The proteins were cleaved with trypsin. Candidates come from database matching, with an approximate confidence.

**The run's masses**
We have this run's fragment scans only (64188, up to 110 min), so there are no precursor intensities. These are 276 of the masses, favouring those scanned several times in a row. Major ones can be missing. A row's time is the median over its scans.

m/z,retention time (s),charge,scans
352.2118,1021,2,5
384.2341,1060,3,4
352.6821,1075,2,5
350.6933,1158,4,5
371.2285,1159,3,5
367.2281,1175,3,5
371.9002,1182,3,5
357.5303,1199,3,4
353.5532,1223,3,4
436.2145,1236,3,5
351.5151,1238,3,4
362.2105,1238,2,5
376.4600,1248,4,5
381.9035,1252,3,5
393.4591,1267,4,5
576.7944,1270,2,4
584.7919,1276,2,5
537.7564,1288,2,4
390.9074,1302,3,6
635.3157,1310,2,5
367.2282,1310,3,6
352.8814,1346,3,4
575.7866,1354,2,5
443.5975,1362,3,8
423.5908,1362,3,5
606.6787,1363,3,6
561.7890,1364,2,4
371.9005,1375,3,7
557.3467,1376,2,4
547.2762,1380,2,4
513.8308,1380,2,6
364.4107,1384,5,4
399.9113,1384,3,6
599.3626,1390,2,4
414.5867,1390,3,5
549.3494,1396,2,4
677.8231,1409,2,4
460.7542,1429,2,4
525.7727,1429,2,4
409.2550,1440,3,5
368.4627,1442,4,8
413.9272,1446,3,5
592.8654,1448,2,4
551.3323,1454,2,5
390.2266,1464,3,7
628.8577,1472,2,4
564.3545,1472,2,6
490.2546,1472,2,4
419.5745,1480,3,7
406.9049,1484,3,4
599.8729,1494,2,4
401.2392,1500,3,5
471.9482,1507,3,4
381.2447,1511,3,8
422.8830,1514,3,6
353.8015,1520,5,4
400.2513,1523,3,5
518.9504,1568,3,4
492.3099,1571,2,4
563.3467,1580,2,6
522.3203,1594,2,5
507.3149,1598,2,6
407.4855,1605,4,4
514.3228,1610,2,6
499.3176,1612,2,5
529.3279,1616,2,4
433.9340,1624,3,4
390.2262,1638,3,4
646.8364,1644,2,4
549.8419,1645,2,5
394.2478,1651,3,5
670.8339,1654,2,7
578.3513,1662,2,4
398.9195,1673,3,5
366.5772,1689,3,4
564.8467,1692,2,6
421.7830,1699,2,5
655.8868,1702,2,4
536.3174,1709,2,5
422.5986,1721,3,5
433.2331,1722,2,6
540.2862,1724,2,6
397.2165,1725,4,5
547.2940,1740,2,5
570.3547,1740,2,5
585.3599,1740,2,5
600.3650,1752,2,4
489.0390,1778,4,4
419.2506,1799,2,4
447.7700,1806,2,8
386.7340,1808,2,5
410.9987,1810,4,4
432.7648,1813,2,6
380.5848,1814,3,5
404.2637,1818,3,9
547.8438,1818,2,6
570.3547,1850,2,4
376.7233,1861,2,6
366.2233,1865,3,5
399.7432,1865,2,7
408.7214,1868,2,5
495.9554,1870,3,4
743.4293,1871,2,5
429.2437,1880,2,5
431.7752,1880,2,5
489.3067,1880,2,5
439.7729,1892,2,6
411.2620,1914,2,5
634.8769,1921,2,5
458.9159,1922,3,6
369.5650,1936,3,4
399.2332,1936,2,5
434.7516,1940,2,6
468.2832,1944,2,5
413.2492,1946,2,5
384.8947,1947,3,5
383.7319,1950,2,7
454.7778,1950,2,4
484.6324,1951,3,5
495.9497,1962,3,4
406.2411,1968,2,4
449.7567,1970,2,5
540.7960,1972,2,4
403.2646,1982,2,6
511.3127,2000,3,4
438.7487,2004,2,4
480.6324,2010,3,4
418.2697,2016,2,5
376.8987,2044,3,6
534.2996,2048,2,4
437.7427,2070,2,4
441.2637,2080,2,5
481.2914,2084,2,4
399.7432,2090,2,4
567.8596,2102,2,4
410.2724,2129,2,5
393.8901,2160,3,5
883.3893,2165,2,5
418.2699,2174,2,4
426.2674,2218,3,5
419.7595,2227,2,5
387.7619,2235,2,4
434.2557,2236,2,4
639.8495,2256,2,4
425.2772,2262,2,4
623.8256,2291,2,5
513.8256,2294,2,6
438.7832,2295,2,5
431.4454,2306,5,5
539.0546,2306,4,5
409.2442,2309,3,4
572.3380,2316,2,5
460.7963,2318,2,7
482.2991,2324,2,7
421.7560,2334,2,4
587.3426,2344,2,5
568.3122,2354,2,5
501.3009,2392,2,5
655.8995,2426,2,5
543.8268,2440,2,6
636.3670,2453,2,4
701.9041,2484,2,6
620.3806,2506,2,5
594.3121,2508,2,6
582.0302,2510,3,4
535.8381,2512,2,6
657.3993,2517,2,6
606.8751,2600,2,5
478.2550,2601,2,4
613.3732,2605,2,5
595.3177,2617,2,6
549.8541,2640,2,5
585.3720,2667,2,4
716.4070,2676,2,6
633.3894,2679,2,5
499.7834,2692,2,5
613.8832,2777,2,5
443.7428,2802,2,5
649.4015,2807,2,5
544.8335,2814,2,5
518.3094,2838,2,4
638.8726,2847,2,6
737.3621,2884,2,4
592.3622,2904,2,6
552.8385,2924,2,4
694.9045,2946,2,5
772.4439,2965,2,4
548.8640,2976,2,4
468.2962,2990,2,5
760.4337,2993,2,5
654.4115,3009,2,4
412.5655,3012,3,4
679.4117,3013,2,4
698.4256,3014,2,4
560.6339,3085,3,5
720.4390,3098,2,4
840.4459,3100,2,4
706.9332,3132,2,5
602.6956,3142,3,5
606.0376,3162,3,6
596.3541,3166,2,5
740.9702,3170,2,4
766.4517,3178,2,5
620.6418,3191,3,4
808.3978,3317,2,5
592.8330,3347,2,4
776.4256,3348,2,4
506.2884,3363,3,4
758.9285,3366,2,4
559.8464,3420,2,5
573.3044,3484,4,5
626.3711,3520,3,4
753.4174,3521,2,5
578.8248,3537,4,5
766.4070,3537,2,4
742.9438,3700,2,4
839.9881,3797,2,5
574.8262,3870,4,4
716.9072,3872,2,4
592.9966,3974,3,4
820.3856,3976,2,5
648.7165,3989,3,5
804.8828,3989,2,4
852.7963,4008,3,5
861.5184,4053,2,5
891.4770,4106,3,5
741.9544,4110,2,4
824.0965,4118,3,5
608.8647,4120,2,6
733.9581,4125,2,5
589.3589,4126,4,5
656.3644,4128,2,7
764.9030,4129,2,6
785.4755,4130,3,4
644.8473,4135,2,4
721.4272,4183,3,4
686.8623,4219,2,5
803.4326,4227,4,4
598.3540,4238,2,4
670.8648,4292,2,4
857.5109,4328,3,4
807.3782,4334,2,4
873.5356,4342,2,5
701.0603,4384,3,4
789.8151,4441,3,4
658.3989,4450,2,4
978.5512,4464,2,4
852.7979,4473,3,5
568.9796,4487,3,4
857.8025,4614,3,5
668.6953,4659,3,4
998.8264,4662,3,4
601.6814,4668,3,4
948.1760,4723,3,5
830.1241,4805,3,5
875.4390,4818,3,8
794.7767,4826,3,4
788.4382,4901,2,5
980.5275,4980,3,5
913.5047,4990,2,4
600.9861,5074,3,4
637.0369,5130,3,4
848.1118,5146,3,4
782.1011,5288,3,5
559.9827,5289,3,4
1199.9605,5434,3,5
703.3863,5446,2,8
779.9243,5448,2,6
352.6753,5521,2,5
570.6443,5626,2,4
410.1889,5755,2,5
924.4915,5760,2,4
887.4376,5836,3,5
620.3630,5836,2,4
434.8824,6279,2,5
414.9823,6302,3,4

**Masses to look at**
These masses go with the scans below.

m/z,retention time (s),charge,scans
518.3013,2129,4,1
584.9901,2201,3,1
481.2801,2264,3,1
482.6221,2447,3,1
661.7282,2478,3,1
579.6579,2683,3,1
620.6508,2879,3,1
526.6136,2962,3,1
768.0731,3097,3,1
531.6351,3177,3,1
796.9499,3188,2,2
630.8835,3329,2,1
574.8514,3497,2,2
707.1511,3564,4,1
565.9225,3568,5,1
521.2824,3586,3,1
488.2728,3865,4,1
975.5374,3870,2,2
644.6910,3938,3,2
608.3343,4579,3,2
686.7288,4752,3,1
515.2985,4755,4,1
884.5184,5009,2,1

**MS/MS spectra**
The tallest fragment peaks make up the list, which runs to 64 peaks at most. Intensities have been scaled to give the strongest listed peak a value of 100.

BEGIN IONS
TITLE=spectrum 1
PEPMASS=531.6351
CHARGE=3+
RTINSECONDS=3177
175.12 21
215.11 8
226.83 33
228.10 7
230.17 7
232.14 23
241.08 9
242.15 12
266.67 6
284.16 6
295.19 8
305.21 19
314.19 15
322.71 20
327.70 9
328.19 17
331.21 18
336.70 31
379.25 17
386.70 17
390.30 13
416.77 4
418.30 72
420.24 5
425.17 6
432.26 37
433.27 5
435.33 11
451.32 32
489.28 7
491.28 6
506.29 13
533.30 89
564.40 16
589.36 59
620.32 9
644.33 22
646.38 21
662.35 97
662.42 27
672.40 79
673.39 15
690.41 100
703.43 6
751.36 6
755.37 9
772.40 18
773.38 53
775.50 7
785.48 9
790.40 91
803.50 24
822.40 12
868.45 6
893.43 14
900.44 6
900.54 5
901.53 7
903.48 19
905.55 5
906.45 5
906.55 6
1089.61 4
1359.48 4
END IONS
ID: [TMTpro]-INGTLQETTVGR, near certain, 99%
Interpreted peaks: 175.12 [y1 +R], 232.14 [y2 +G], 331.21 [y3 +V], 432.26 [y4 +T], 533.30 [y5 +T], 662.35 [y6 +E], 790.40 [y7 +Q], 418.30 [b1 +[TMTpro]-I], 589.36 [b3 +NG], 690.41 [b4 +T], 803.50 [b5 +L], 215.11 [y2-NH3], 644.33 [y6-H2O], 772.40 [y7-H2O], 773.38 [y7-NH3], 386.70 [y7-H2O(2+)], 672.40 [b4-H2O], 785.48 [b5-H2O], 390.30 [a1], 662.42 [a4], 775.50 [a5], 242.15 [internal-LQ], 305.21 [tag ion]

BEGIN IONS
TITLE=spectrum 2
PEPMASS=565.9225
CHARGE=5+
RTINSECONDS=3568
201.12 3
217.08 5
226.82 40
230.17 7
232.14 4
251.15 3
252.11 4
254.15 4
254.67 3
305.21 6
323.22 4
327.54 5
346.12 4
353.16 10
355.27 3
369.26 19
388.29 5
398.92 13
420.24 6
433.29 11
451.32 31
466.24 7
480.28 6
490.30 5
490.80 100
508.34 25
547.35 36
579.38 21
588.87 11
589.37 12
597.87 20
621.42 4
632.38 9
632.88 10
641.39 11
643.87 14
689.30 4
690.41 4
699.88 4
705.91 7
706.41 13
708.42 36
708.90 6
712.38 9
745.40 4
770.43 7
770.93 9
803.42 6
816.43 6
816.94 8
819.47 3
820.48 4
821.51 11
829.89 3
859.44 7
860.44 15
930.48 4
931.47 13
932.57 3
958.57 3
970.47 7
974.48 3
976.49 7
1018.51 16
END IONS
ID: [TMTpro]-K[TMTpro]QDLTSEEITNHIEAGK[TMTpro], near certain, 99%
Interpreted peaks: 451.32 [y1 +K[TMTpro]], 508.34 [y2 +G], 254.67 [y2(2+)], 579.38 [y3 +A], 708.42 [y4 +E], 821.51 [y5 +I], 958.57 [y6 +H], 643.87 [y9(2+) +ITN], 816.43 [y12(2+) +SEE], 369.26 [b1(2+) +[TMTpro]-K[TMTpro]], 433.29 [b2(2+) +Q], 490.80 [b3(2+) +D], 547.35 [b4(2+) +L], 597.87 [b5(2+) +T], 641.39 [b6(2+) +S], 705.91 [b7(2+) +E], 770.43 [b8(2+) +E], 690.41 [y4-H2O], 699.88 [y10-NH3(2+)], 588.87 [b5-H2O(2+)], 632.38 [b6-H2O(2+)], 217.08 [internal-SE], 251.15 [internal-HI], 252.11 [internal-NH], 346.12 [internal-SEE], 353.16 [internal-TNH], 466.24 [internal-ITNH], 305.21 [tag ion], 589.37 [b5-H2O(2+) iso1], 632.88 [b6-H2O(2+) iso1], 770.93 [b8(2+) iso1], 816.94 [y12(2+) iso1]

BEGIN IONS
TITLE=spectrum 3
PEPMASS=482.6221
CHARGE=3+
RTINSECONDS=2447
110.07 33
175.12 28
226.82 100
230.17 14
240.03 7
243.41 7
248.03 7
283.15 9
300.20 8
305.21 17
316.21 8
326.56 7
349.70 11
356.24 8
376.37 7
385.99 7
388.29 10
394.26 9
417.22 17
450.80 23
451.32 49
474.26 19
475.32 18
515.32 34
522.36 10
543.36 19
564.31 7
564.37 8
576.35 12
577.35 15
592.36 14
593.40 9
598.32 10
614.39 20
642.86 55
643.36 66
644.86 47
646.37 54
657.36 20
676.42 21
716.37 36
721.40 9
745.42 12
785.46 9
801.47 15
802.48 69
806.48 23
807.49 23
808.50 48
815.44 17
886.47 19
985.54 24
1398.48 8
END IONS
ID: [TMTpro]-RVAVGLEQNR, near certain, 99%
Interpreted peaks: 175.12 [y1 +R], 417.22 [y3 +QN], 716.37 [y6 +GLE], 815.44 [y7 +V], 886.47 [y8 +A], 985.54 [y9 +V], 316.21 [b3(2+) +[TMTpro]-RVA], 394.26 [b5(2+) +VG], 450.80 [b6(2+) +L], 515.32 [b7(2+) +E], 543.36 [b2-NH3], 614.39 [b3-NH3], 305.21 [tag ion]

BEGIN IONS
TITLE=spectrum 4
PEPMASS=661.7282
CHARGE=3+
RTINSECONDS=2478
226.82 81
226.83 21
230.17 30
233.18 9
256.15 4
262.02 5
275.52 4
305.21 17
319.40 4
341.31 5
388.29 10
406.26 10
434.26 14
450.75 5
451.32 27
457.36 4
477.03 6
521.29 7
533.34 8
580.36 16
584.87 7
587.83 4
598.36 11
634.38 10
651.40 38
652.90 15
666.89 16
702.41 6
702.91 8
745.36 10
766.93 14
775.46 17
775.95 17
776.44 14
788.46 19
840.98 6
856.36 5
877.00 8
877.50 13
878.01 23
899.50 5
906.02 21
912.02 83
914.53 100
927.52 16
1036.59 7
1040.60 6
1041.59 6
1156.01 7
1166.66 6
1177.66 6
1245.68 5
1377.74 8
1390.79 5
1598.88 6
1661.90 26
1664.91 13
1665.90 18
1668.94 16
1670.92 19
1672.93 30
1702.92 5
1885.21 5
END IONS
ID: [TMTpro]-ESLK[TMTpro]EHAEK[TMTpro], near certain, 99%
Interpreted peaks: 451.32 [y1 +K[TMTpro]], 580.36 [y2 +E], 651.40 [y3 +A], 788.46 [y4 +H], 775.46 [y8(2+)], 434.26 [b1 +[TMTpro]-E], 521.29 [b2 +S], 634.38 [b3 +L], 598.36 [b5(2+) +K[TMTpro]E], 666.89 [b6(2+) +H], 702.41 [b7(2+) +A], 766.93 [b8(2+) +E], 406.26 [a1], 305.21 [tag ion], 702.91 [b7(2+) iso1]

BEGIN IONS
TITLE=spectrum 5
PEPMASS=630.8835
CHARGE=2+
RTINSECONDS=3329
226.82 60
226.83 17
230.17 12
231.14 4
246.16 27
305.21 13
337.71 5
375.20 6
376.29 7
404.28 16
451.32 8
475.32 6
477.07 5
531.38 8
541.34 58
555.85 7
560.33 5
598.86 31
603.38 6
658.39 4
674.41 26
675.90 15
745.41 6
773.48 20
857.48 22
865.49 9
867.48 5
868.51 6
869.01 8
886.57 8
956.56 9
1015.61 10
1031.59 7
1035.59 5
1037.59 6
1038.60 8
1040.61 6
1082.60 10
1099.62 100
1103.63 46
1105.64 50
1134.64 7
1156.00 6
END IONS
ID: [TMTpro]-AQVGLIEAR, toss-up, 55%
Interpreted peaks: 246.16 [y2 +AR], 375.20 [y3 +E], 658.39 [y6 +GLI], 603.38 [b3 +[TMTpro]-AQV], 773.48 [b5 +GL], 886.57 [b6 +I], 1015.61 [b7 +E], 305.21 [tag ion]

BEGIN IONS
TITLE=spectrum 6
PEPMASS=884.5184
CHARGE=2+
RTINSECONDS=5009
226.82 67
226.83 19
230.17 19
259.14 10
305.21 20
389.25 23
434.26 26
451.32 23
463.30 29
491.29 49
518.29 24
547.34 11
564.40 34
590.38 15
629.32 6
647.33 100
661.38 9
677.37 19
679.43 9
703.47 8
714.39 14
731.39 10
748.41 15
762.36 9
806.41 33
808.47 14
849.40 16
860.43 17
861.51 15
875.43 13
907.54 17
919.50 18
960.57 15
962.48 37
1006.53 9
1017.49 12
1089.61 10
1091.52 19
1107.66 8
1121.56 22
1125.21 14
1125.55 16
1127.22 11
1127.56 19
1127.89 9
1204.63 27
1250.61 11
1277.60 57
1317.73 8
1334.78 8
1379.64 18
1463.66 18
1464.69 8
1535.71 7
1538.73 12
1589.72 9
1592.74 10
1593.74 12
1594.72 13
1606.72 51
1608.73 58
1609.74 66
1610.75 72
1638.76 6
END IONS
ID: [TMTpro]-ELNSIVEDLK[TMTpro], near certain, 99%
Interpreted peaks: 451.32 [y1 +K[TMTpro]], 564.40 [y2 +L], 679.43 [y3 +D], 808.47 [y4 +E], 907.54 [y5 +V], 1107.66 [y7 +SI], 1334.78 [y9 +LN], 434.26 [b1 +[TMTpro]-E], 547.34 [b2 +L], 661.38 [b3 +N], 748.41 [b4 +S], 861.51 [b5 +I], 960.57 [b6 +V], 1089.61 [b7 +E], 1204.63 [b8 +D], 1317.73 [b9 +L], 731.39 [b4-NH3], 305.21 [tag ion]

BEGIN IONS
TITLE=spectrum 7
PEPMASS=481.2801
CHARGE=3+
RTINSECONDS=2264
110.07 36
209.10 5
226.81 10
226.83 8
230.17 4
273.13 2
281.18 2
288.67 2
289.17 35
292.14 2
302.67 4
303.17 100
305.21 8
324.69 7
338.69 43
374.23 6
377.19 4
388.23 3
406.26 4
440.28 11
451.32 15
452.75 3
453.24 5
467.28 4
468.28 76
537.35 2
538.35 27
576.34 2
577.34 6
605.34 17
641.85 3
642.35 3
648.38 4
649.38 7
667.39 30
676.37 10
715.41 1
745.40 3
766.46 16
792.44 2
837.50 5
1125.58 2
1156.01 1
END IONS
ID: [TMTpro]-YHAVESK[TMTpro], near certain, 99%
Interpreted peaks: 451.32 [y1 +K[TMTpro]], 538.35 [y2 +S], 667.39 [y3 +E], 766.46 [y4 +V], 837.50 [y5 +A], 468.28 [b1 +[TMTpro]-Y], 605.34 [b2 +H], 303.17 [b2(2+)], 676.37 [b3 +A], 338.69 [b3(2+)], 388.23 [b4(2+) +V], 452.75 [b5(2+) +E], 649.38 [y3-H2O], 440.28 [a1], 577.34 [a2], 648.38 [a3], 209.10 [internal-HA], 110.07 [immonium H], 305.21 [tag ion]

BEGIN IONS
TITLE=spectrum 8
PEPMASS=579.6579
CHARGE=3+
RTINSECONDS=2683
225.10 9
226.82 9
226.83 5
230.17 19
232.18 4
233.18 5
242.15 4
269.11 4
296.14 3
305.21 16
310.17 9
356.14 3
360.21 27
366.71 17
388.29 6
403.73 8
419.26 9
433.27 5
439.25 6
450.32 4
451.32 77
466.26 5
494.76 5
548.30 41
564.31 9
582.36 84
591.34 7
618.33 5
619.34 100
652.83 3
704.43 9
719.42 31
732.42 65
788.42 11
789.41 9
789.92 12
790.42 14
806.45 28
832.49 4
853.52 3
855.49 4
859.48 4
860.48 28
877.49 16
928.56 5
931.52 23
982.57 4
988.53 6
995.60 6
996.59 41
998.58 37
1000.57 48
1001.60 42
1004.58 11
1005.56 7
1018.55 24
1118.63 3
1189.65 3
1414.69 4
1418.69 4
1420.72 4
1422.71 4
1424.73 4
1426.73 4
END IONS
ID: [TMTpro]-NEALQASHMK[TMTpro], near certain, 99%
Interpreted peaks: 451.32 [y1 +K[TMTpro]], 582.36 [y2 +M], 719.42 [y3 +H], 360.21 [y3(2+)], 806.45 [y4 +S], 403.73 [y4(2+)], 877.49 [y5 +A], 439.25 [y5(2+)], 1118.63 [y7 +LQ], 419.26 [b1 +[TMTpro]-N], 548.30 [b2 +E], 619.34 [b3 +A], 732.42 [b4 +L], 860.48 [b5 +Q], 931.52 [b6 +A], 1018.55 [b7 +S], 859.48 [y5-H2O], 494.76 [y6-NH3(2+)], 591.34 [a3], 704.43 [a4], 832.49 [a5], 225.10 [internal-SH], 242.15 [internal-LQ], 269.11 [internal-HM], 296.14 [internal-ASH], 356.14 [internal-SHM], 305.21 [tag ion]

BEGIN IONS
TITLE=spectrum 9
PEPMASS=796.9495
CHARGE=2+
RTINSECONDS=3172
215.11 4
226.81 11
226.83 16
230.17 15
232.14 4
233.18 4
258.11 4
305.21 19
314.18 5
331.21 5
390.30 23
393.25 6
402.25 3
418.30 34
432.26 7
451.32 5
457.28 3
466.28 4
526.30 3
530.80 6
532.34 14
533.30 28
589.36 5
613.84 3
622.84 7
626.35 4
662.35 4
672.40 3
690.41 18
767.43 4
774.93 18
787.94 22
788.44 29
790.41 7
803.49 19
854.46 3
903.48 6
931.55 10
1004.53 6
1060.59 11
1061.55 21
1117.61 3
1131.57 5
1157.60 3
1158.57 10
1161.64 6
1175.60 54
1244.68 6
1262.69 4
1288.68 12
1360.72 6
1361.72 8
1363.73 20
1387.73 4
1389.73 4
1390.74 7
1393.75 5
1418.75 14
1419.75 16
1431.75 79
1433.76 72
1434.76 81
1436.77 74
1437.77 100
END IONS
Same neutral mass as scan 1, at another charge and at about the same time. Recurring here: scan 1's b4, b5, y2, y3, y4, y5, y6 and y7.
ID: [TMTpro]-INGTLQETTVGR, near certain, 99%
Interpreted peaks: 232.14 [y2 +GR], 331.21 [y3 +V], 432.26 [y4 +T], 533.30 [y5 +T], 662.35 [y6 +E], 790.41 [y7 +Q], 903.48 [y8 +L], 1004.53 [y9 +T], 1061.55 [y10 +G], 1175.60 [y11 +N], 418.30 [b1 +[TMTpro]-I], 532.34 [b2 +N], 589.36 [b3 +G], 690.41 [b4 +T], 803.49 [b5 +L], 931.55 [b6 +Q], 1060.59 [b7 +E], 1161.64 [b8 +T], 1262.69 [b9 +T], 215.11 [y2-NH3], 314.18 [y3-NH3], 1158.57 [y11-NH3], 672.40 [b4-H2O], 1244.68 [b9-H2O], 390.30 [a1], 787.94 [precursor-H2O(2+)], 788.44 [precursor-NH3(2+)], 305.21 [tag ion]

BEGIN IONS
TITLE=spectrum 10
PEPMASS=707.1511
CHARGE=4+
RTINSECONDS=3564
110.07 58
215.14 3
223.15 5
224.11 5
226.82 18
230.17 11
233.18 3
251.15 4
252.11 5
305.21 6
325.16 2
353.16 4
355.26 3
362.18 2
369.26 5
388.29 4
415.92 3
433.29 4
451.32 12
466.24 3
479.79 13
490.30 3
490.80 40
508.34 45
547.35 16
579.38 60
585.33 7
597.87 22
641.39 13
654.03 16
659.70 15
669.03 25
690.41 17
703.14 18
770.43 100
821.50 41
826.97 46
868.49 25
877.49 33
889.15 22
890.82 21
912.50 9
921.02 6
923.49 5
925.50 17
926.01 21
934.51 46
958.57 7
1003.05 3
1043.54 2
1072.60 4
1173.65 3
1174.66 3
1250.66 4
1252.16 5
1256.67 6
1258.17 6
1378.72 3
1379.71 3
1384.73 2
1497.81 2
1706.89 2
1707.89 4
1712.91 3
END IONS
The same neutral mass as scan 2, in a different charge state and at about the same time. Shared peaks include that scan's b5(2+), b6(2+), b8(2+), y1, y2, y3, y5 and y6.
ID: [TMTpro]-K[TMTpro]QDLTSEEITNHIEAGK[TMTpro], near certain, 99%
Interpreted peaks: 451.32 [y1 +K[TMTpro]], 508.34 [y2 +G], 579.38 [y3 +A], 821.50 [y5 +IE], 958.57 [y6 +H], 479.79 [y6(2+)], 1072.60 [y7 +N], 1173.65 [y8 +T], 923.49 [y14(2+)], 369.26 [b1(2+) +[TMTpro]-K[TMTpro]], 433.29 [b2(2+) +Q], 490.80 [b3(2+) +D], 547.35 [b4(2+) +L], 597.87 [b5(2+) +T], 641.39 [b6(2+) +S], 770.43 [b8(2+) +EE], 826.97 [b9(2+) +I], 877.49 [b10(2+) +T], 934.51 [b11(2+) +N], 1003.05 [b12(2+) +H], 669.03 [b12(3+)], 690.41 [y4-H2O], 868.49 [b10-H2O(2+)], 925.50 [b11-H2O(2+)], 926.01 [b11-NH3(2+)], 215.14 [internal-LT], 223.15 [internal-HI-CO], 224.11 [internal-NH-CO], 251.15 [internal-HI], 252.11 [internal-NH], 353.16 [internal-TNH], 466.24 [internal-ITNH], 110.07 [immonium H], 305.21 [tag ion]

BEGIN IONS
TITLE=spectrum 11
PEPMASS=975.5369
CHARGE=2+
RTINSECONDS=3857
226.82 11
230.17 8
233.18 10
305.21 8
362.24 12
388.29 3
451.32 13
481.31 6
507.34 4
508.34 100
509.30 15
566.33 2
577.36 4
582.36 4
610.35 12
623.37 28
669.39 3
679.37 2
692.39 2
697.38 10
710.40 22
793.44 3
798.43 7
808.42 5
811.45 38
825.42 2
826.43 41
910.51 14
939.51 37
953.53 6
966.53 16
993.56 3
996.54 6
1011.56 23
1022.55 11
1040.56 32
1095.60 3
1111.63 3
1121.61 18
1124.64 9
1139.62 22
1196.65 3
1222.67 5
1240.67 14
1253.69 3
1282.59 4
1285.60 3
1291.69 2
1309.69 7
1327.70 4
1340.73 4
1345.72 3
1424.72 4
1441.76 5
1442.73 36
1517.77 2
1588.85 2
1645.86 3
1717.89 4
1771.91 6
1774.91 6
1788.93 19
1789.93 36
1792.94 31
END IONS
ID: [TMTpro]-GFTSEITVTSN[Deamidated]GK[TMTpro], near certain, 99%
Interpreted peaks: 451.32 [y1 +K[TMTpro]], 508.34 [y2 +G], 623.37 [y3 +N[Deamidated]], 710.40 [y4 +S], 811.45 [y5 +T], 910.51 [y6 +V], 1011.56 [y7 +T], 1124.64 [y8 +I], 1253.69 [y9 +E], 1340.73 [y10 +S], 1441.76 [y11 +T], 1588.85 [y12 +F], 362.24 [b1 +[TMTpro]-G], 509.30 [b2 +F], 610.35 [b3 +T], 697.38 [b4 +S], 826.43 [b5 +E], 939.51 [b6 +I], 1040.56 [b7 +T], 1139.62 [b8 +V], 1240.67 [b9 +T], 1327.70 [b10 +S], 1442.73 [b11 +N[Deamidated]], 692.39 [y4-H2O], 793.44 [y5-H2O], 993.56 [y7-H2O], 679.37 [b4-H2O], 808.42 [b5-H2O], 1022.55 [b7-H2O], 1121.61 [b8-H2O], 1222.67 [b9-H2O], 1309.69 [b10-H2O], 1424.72 [b11-H2O], 481.31 [a2], 582.36 [a3], 669.39 [a4], 798.43 [a5], 1111.63 [a8], 966.53 [precursor-H2O(2+)], 305.21 [tag ion]

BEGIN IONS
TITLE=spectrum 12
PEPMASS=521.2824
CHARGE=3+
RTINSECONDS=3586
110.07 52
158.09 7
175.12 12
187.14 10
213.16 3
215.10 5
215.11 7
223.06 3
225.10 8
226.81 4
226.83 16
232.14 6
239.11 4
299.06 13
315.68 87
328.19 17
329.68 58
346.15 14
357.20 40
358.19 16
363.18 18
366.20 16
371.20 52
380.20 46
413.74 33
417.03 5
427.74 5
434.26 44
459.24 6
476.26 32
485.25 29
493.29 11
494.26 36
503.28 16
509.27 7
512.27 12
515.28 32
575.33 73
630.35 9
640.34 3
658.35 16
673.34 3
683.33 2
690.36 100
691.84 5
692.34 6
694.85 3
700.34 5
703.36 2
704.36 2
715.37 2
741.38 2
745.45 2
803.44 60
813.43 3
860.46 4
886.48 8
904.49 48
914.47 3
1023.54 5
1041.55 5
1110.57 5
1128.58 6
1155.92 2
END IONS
ID: [TMTpro]-ESHTIDVLMGR, near certain, 99%
Interpreted peaks: 175.12 [y1 +R], 232.14 [y2 +G], 363.18 [y3 +M], 476.26 [y4 +L], 575.33 [y5 +V], 690.36 [y6 +D], 803.44 [y7 +I], 904.49 [y8 +T], 1041.55 [y9 +H], 1128.58 [y10 +S], 434.26 [b1 +[TMTpro]-E], 658.35 [b3 +SH], 329.68 [b3(2+)], 380.20 [b4(2+) +T], 494.26 [b6(2+) +ID], 158.09 [y1-NH3], 215.11 [y2-NH3], 346.15 [y3-NH3], 459.24 [y4-NH3], 673.34 [y6-NH3], 886.48 [y8-H2O], 1023.54 [y9-H2O], 512.27 [y9-H2O(2+)], 1110.57 [y10-H2O], 503.28 [b2-H2O], 640.34 [b3-H2O], 741.38 [b4-H2O], 371.20 [b4-H2O(2+)], 427.74 [b5-H2O(2+)], 485.25 [b6-H2O(2+)], 493.29 [a2], 630.35 [a3], 515.28 [precursor-H2O(3+)], 213.16 [internal-VL], 215.10 [internal-DV], 225.10 [internal-SH], 239.11 [internal-HT], 328.19 [internal-IDV], 110.07 [immonium H]

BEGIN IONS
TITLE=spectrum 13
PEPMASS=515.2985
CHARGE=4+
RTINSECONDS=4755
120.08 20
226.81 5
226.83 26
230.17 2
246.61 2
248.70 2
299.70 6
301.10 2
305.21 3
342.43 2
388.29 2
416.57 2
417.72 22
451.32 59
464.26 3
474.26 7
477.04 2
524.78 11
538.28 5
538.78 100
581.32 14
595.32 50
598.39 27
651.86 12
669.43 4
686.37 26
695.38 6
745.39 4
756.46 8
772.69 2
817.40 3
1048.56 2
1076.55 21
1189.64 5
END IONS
ID: [TMTpro]-REEDLEIISAFK[TMTpro], near certain, 99%
Interpreted peaks: 451.32 [y1 +K[TMTpro]], 598.39 [y2 +F], 299.70 [y2(2+)], 669.43 [y3 +A], 756.46 [y4 +S], 417.72 [b4(2+)], 474.26 [b5(2+) +L], 1076.55 [b6 +E], 538.78 [b6(2+)], 1189.64 [b7 +I], 595.32 [b7(2+)], 651.86 [b8(2+) +I], 695.38 [b9(2+) +S], 817.40 [b4-NH3], 686.37 [b9-H2O(2+)], 1048.56 [a6], 120.08 [immonium F], 305.21 [tag ion]

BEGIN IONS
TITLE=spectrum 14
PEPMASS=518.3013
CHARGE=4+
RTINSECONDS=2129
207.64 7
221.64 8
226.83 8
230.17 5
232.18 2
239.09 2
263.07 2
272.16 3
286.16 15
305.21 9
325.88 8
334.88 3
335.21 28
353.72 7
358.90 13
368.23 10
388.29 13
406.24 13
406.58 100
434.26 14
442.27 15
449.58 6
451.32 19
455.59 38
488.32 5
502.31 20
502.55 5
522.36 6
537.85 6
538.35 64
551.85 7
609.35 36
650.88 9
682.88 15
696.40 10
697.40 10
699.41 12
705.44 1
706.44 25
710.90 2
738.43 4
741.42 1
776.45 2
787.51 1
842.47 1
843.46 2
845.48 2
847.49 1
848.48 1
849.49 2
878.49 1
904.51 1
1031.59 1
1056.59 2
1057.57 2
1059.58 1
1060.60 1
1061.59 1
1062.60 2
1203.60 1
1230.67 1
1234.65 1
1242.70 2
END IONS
ID: [TMTpro]-HEK[TMTpro]VDM[Oxidation]PASK[TMTpro], near certain, 99%
Interpreted peaks: 451.32 [y1 +K[TMTpro]], 538.35 [y2 +S], 706.44 [y4 +PA], 353.72 [y4(2+)], 442.27 [b1 +[TMTpro]-H], 221.64 [b1(2+)], 286.16 [b2(2+) +E], 502.31 [b3(2+) +K[TMTpro]], 335.21 [b3(3+)], 551.85 [b4(2+) +V], 368.23 [b4(3+)], 609.35 [b5(2+) +D], 406.58 [b5(3+)], 682.88 [b6(2+) +M[Oxidation]], 455.59 [b6(3+)], 904.51 [y6-CH4SO], 263.07 [internal-DM[Oxidation]], 776.45 [internal-EK[TMTpro]VD], 305.21 [tag ion]

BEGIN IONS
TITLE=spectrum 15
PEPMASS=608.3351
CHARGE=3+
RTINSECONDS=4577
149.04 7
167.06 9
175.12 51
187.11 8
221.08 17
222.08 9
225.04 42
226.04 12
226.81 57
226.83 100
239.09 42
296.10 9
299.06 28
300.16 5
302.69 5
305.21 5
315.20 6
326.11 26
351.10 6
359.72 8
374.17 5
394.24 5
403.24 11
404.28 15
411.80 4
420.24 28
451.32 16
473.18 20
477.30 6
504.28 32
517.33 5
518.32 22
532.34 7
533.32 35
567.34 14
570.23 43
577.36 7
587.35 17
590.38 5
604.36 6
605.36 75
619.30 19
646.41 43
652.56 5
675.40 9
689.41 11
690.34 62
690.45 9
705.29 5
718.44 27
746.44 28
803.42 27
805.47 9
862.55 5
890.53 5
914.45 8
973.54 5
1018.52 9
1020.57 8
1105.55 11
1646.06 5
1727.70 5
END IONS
ID: [TMTpro]-VNSLSSQIADLTDR, near certain, 99%
Interpreted peaks: 175.12 [y1 +R], 504.28 [y4 +LTD], 619.30 [y5 +D], 690.34 [y6 +A], 803.42 [y7 +I], 1018.52 [y9 +SQ], 1105.55 [y10 +S], 404.28 [b1 +[TMTpro]-V], 518.32 [b2 +N], 605.36 [b3 +S], 718.44 [b4 +L], 805.47 [b5 +S], 1020.57 [b7 +SQ], 374.17 [y3-NH3], 914.45 [y8-NH3], 587.35 [b3-H2O], 577.36 [a3], 690.45 [a4], 300.16 [internal-IAD], 305.21 [tag ion]

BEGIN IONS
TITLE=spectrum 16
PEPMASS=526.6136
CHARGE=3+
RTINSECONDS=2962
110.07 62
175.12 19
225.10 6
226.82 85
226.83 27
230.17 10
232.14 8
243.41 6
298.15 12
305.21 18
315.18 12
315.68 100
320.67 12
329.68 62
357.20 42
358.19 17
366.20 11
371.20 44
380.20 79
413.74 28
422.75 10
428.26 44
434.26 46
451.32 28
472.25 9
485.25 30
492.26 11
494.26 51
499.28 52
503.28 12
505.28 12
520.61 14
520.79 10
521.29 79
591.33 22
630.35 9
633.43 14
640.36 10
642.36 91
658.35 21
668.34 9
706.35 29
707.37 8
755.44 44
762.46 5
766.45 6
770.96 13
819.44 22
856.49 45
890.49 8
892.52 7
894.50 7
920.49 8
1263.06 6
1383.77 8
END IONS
Against scan 12, the neutral mass is about 15.99 Da heavier. Recurring here: that scan's b1, b3, b3(2+), b4(2+), b6(2+), y1 and y2. Moved by the same mass: scan 12's y4 to 492.26, y5 to 591.33, y6 to 706.35, y7 to 819.44, y8 to 920.49.
ID: [TMTpro]-ESHTIDVLM[Oxidation]GR, near certain, 99%
Interpreted peaks: 175.12 [y1 +R], 232.14 [y2 +G], 492.26 [y4 +LM[Oxidation]], 591.33 [y5 +V], 706.35 [y6 +D], 819.44 [y7 +I], 920.49 [y8 +T], 434.26 [b1 +[TMTpro]-E], 521.29 [b2 +S], 658.35 [b3 +H], 329.68 [b3(2+)], 380.20 [b4(2+) +T], 494.26 [b6(2+) +ID], 315.18 [y3-CH4SO], 428.26 [y4-CH4SO], 642.36 [y6-CH4SO], 755.44 [y7-CH4SO], 856.49 [y8-CH4SO], 503.28 [b2-H2O], 320.67 [b3-H2O(2+)], 371.20 [b4-H2O(2+)], 485.25 [b6-H2O(2+)], 630.35 [a3], 505.28 [precursor-CH4SO(3+)], 520.61 [precursor-H2O(3+)], 225.10 [internal-SH], 110.07 [immonium H], 305.21 [tag ion]

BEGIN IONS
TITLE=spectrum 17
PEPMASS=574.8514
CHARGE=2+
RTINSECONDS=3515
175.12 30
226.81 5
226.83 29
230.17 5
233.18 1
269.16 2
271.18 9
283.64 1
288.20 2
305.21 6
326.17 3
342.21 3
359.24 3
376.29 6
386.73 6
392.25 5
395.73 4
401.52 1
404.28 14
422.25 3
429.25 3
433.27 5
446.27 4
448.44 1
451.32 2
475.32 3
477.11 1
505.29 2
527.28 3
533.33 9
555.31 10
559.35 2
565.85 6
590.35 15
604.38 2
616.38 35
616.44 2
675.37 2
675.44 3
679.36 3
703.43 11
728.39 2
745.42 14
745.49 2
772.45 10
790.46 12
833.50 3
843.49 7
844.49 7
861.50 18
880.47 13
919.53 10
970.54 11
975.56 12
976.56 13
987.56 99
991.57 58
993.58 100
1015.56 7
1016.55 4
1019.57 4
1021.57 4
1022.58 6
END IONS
ID: [TMTpro]-VEGISALR, near certain, 99%
Interpreted peaks: 175.12 [y1 +R], 288.20 [y2 +L], 359.24 [y3 +A], 446.27 [y4 +S], 559.35 [y5 +I], 616.38 [y6 +G], 745.42 [y7 +E], 404.28 [b1 +[TMTpro]-V], 533.33 [b2 +E], 590.35 [b3 +G], 703.43 [b4 +I], 790.46 [b5 +S], 861.50 [b6 +A], 271.18 [y2-NH3], 342.21 [y3-NH3], 429.25 [y4-NH3], 728.39 [y7-NH3], 772.45 [b5-H2O], 843.49 [b6-H2O], 376.29 [a1], 675.44 [a4], 833.50 [a6], 565.85 [precursor-H2O(2+)], 305.21 [tag ion], 844.49 [b6-H2O iso1]

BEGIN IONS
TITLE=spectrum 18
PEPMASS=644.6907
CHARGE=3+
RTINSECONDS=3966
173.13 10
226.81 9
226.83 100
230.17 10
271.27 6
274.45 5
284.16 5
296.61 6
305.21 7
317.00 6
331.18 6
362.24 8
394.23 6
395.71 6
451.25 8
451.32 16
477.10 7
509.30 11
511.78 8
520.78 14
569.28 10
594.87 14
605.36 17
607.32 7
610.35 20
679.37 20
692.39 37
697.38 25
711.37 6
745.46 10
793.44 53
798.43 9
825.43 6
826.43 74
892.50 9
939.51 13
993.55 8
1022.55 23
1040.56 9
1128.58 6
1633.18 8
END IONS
Compared with scan 11, this peptide measures about 18.01 Da lighter. Shared peaks include scan 11's b1, b2, b3, b4, b5, b6, b7 and y1. Shifted by that mass: that scan's y3 to 605.36, y4 to 692.39, y5 to 793.44, y6 to 892.50, y7 to 993.55.
ID: [TMTpro]-GFTSEITVTSN[Ammonia-loss]GK[TMTpro], likely, 75%
Interpreted peaks: 451.32 [y1 +K[TMTpro]], 605.36 [y3 +N[Ammonia-loss]G], 692.39 [y4 +S], 793.44 [y5 +T], 892.50 [y6 +V], 993.55 [y7 +T], 362.24 [b1 +[TMTpro]-G], 509.30 [b2 +F], 610.35 [b3 +T], 697.38 [b4 +S], 826.43 [b5 +E], 939.51 [b6 +I], 1040.56 [b7 +T], 679.37 [b4-H2O], 1022.55 [b7-H2O], 798.43 [a5], 305.21 [tag ion]

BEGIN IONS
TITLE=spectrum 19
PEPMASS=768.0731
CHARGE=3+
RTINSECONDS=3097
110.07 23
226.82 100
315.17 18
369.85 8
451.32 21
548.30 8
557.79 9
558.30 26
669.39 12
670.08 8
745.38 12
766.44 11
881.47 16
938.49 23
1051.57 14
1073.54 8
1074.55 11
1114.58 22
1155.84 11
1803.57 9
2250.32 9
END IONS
ID: [TMTpro]-YNLADGIHPNEEGHK[TMTpro], very likely, 90%
Interpreted peaks: 451.32 [y1 +K[TMTpro]], 1114.58 [y7], 557.79 [y7(2+)], 766.44 [b4], 881.47 [b5 +D], 938.49 [b6 +G], 1051.57 [b7 +I], 110.07 [immonium H]

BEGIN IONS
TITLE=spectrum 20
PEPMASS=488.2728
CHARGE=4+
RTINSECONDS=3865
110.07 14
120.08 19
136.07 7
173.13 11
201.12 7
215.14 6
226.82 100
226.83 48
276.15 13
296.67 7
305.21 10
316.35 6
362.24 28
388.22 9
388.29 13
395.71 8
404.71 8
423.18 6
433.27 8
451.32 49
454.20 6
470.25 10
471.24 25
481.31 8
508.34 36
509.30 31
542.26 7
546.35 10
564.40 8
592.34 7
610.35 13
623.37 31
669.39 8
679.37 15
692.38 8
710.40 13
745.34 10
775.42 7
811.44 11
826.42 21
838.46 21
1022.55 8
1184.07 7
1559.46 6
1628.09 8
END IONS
The same neutral mass as scan 11, at another charge and at about the same time. Recurring here: scan 11's b2, b3, b5, y1, y2, y3, y4 and y5.
ID: [TMTpro]-GFTSEITVTSN[Deamidated]GK[TMTpro], near certain, 99%
Interpreted peaks: 451.32 [y1 +K[TMTpro]], 508.34 [y2 +G], 623.37 [y3 +N[Deamidated]], 710.40 [y4 +S], 811.44 [y5 +T], 362.24 [b1 +[TMTpro]-G], 509.30 [b2 +F], 610.35 [b3 +T], 826.42 [b5 +SE], 692.38 [y4-H2O], 592.34 [b3-H2O], 679.37 [b4-H2O], 1022.55 [b7-H2O], 481.31 [a2], 173.13 [internal-TV-CO], 201.12 [internal-TV], 215.14 [internal-IT], 120.08 [immonium F], 305.21 [tag ion]

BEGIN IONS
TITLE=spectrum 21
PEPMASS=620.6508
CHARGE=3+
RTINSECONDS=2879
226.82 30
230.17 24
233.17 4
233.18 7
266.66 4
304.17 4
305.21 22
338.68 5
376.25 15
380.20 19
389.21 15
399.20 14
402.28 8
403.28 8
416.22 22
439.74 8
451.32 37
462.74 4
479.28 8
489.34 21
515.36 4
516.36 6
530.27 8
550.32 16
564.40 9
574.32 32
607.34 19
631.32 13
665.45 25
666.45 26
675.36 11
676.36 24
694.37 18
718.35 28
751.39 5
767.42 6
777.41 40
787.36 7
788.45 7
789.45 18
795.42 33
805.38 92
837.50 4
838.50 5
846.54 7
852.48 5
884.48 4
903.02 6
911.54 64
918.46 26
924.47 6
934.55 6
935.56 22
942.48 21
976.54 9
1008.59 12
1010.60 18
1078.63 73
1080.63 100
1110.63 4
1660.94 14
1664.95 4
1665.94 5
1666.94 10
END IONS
ID: [TMTpro]-SSAGSTFISSTNPGSR, near certain, 99%
Interpreted peaks: 416.22 [y4], 530.27 [y5 +N], 631.32 [y6 +T], 718.35 [y7 +S], 805.38 [y8 +S], 918.46 [y9 +I], 479.28 [b2 +[TMTpro]-SS], 550.32 [b3 +A], 607.34 [b4 +G], 694.37 [b5 +S], 795.42 [b6 +T], 942.48 [b7 +F], 399.20 [y4-NH3], 787.36 [y8-H2O], 676.36 [b5-H2O], 777.41 [b6-H2O], 924.47 [b7-H2O], 767.42 [a6], 305.21 [tag ion]

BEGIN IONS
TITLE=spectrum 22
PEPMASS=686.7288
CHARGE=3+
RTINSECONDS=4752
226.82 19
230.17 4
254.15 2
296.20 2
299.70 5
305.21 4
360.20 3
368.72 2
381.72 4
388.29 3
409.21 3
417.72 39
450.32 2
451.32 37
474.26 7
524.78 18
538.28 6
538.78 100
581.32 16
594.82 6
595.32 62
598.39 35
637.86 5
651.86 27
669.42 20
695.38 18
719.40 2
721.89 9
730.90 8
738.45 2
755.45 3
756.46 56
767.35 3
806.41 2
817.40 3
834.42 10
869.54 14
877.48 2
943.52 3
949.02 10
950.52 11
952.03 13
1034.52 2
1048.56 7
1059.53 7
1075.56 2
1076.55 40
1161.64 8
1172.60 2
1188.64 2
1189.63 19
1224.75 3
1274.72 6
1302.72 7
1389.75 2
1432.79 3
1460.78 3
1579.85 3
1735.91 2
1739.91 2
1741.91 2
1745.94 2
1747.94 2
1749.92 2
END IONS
Same neutral mass as scan 13, in a different charge state and at about the same time. Shared peaks include scan 13's b7(2+), b8(2+), b9(2+), y1, y2, y2(2+), y3 and y4.
ID: [TMTpro]-REEDLEIISAFK[TMTpro], near certain, 99%
Interpreted peaks: 451.32 [y1 +K[TMTpro]], 598.39 [y2 +F], 299.70 [y2(2+)], 669.42 [y3 +A], 756.46 [y4 +S], 869.54 [y5 +I], 1224.75 [y8 +LEI], 719.40 [b3 +[TMTpro]-REE], 360.20 [b3(2+)], 834.42 [b4 +D], 417.72 [b4(2+)], 474.26 [b5(2+) +L], 1076.55 [b6 +E], 538.78 [b6(2+)], 1189.63 [b7 +I], 595.32 [b7(2+)], 1302.72 [b8 +I], 651.86 [b8(2+)], 1389.75 [b9 +S], 695.38 [b9(2+)], 1460.78 [b10 +A], 730.90 [b10(2+)], 738.45 [y4-H2O], 1579.85 [y11-H2O], 817.40 [b4-NH3], 409.21 [b4-NH3(2+)], 1059.53 [b6-NH3], 1172.60 [b7-NH3], 721.89 [b10-H2O(2+)], 1048.56 [a6], 1161.64 [a7], 1274.72 [a8], 1432.79 [a10], 305.21 [tag ion]

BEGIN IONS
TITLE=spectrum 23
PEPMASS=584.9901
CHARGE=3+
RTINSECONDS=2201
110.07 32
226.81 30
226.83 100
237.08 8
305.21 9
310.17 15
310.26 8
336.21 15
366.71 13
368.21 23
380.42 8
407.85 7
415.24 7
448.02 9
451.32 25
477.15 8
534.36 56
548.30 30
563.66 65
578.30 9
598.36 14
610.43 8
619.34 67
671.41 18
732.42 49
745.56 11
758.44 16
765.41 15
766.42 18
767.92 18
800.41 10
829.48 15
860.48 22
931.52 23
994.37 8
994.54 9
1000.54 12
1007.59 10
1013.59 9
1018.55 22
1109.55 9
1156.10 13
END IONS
Relative to scan 8, the neutral mass is about 16.00 Da heavier. Recurring here: that scan's b2, b3, b4, b5, b6, b7 and y1. Shifted by that mass, divided by the ion's charge: that scan's y2 to 598.36, y3(2+) to 368.21.
ID: [TMTpro]-NEALQASHM[Oxidation]K[TMTpro], near certain, 99%
Interpreted peaks: 451.32 [y1 +K[TMTpro]], 598.36 [y2 +M[Oxidation]], 368.21 [y3(2+) +H], 548.30 [b2 +[TMTpro]-NE], 619.34 [b3 +A], 732.42 [b4 +L], 860.48 [b5 +Q], 931.52 [b6 +A], 1018.55 [b7 +S], 578.30 [b8(2+) +H], 534.36 [y2-CH4SO], 671.41 [y3-CH4SO], 336.21 [y3-CH4SO(2+)], 758.44 [y4-CH4SO], 829.48 [y5-CH4SO], 1000.54 [b7-H2O], 563.66 [precursor-CH4SO(3+)], 110.07 [immonium H], 305.21 [tag ion]

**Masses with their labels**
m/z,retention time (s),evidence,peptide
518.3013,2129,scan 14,[TMTpro]-HEK[TMTpro]VDM[Oxidation]PASK[TMTpro]
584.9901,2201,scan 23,[TMTpro]-NEALQASHM[Oxidation]K[TMTpro]
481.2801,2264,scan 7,[TMTpro]-YHAVESK[TMTpro]
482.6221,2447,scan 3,[TMTpro]-RVAVGLEQNR
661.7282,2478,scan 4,[TMTpro]-ESLK[TMTpro]EHAEK[TMTpro]
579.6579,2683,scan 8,[TMTpro]-NEALQASHMK[TMTpro]
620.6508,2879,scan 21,[TMTpro]-SSAGSTFISSTNPGSR
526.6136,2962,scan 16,[TMTpro]-ESHTIDVLM[Oxidation]GR
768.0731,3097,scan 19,[TMTpro]-YNLADGIHPNEEGHK[TMTpro]
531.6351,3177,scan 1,[TMTpro]-INGTLQETTVGR
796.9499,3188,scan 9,[TMTpro]-INGTLQETTVGR
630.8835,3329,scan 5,[TMTpro]-AQVGLIEAR (uncertain)
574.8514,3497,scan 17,[TMTpro]-VEGISALR
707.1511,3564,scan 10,[TMTpro]-K[TMTpro]QDLTSEEITNHIEAGK[TMTpro]
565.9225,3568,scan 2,[TMTpro]-K[TMTpro]QDLTSEEITNHIEAGK[TMTpro]
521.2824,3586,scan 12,[TMTpro]-ESHTIDVLMGR
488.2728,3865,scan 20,[TMTpro]-GFTSEITVTSN[Deamidated]GK[TMTpro]
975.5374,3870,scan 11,[TMTpro]-GFTSEITVTSN[Deamidated]GK[TMTpro]
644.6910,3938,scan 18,[TMTpro]-GFTSEITVTSN[Ammonia-loss]GK[TMTpro] (uncertain)
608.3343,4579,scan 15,[TMTpro]-VNSLSSQIADLTDR
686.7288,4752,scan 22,[TMTpro]-REEDLEIISAFK[TMTpro]
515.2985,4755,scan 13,[TMTpro]-REEDLEIISAFK[TMTpro]
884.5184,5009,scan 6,[TMTpro]-ELNSIVEDLK[TMTpro]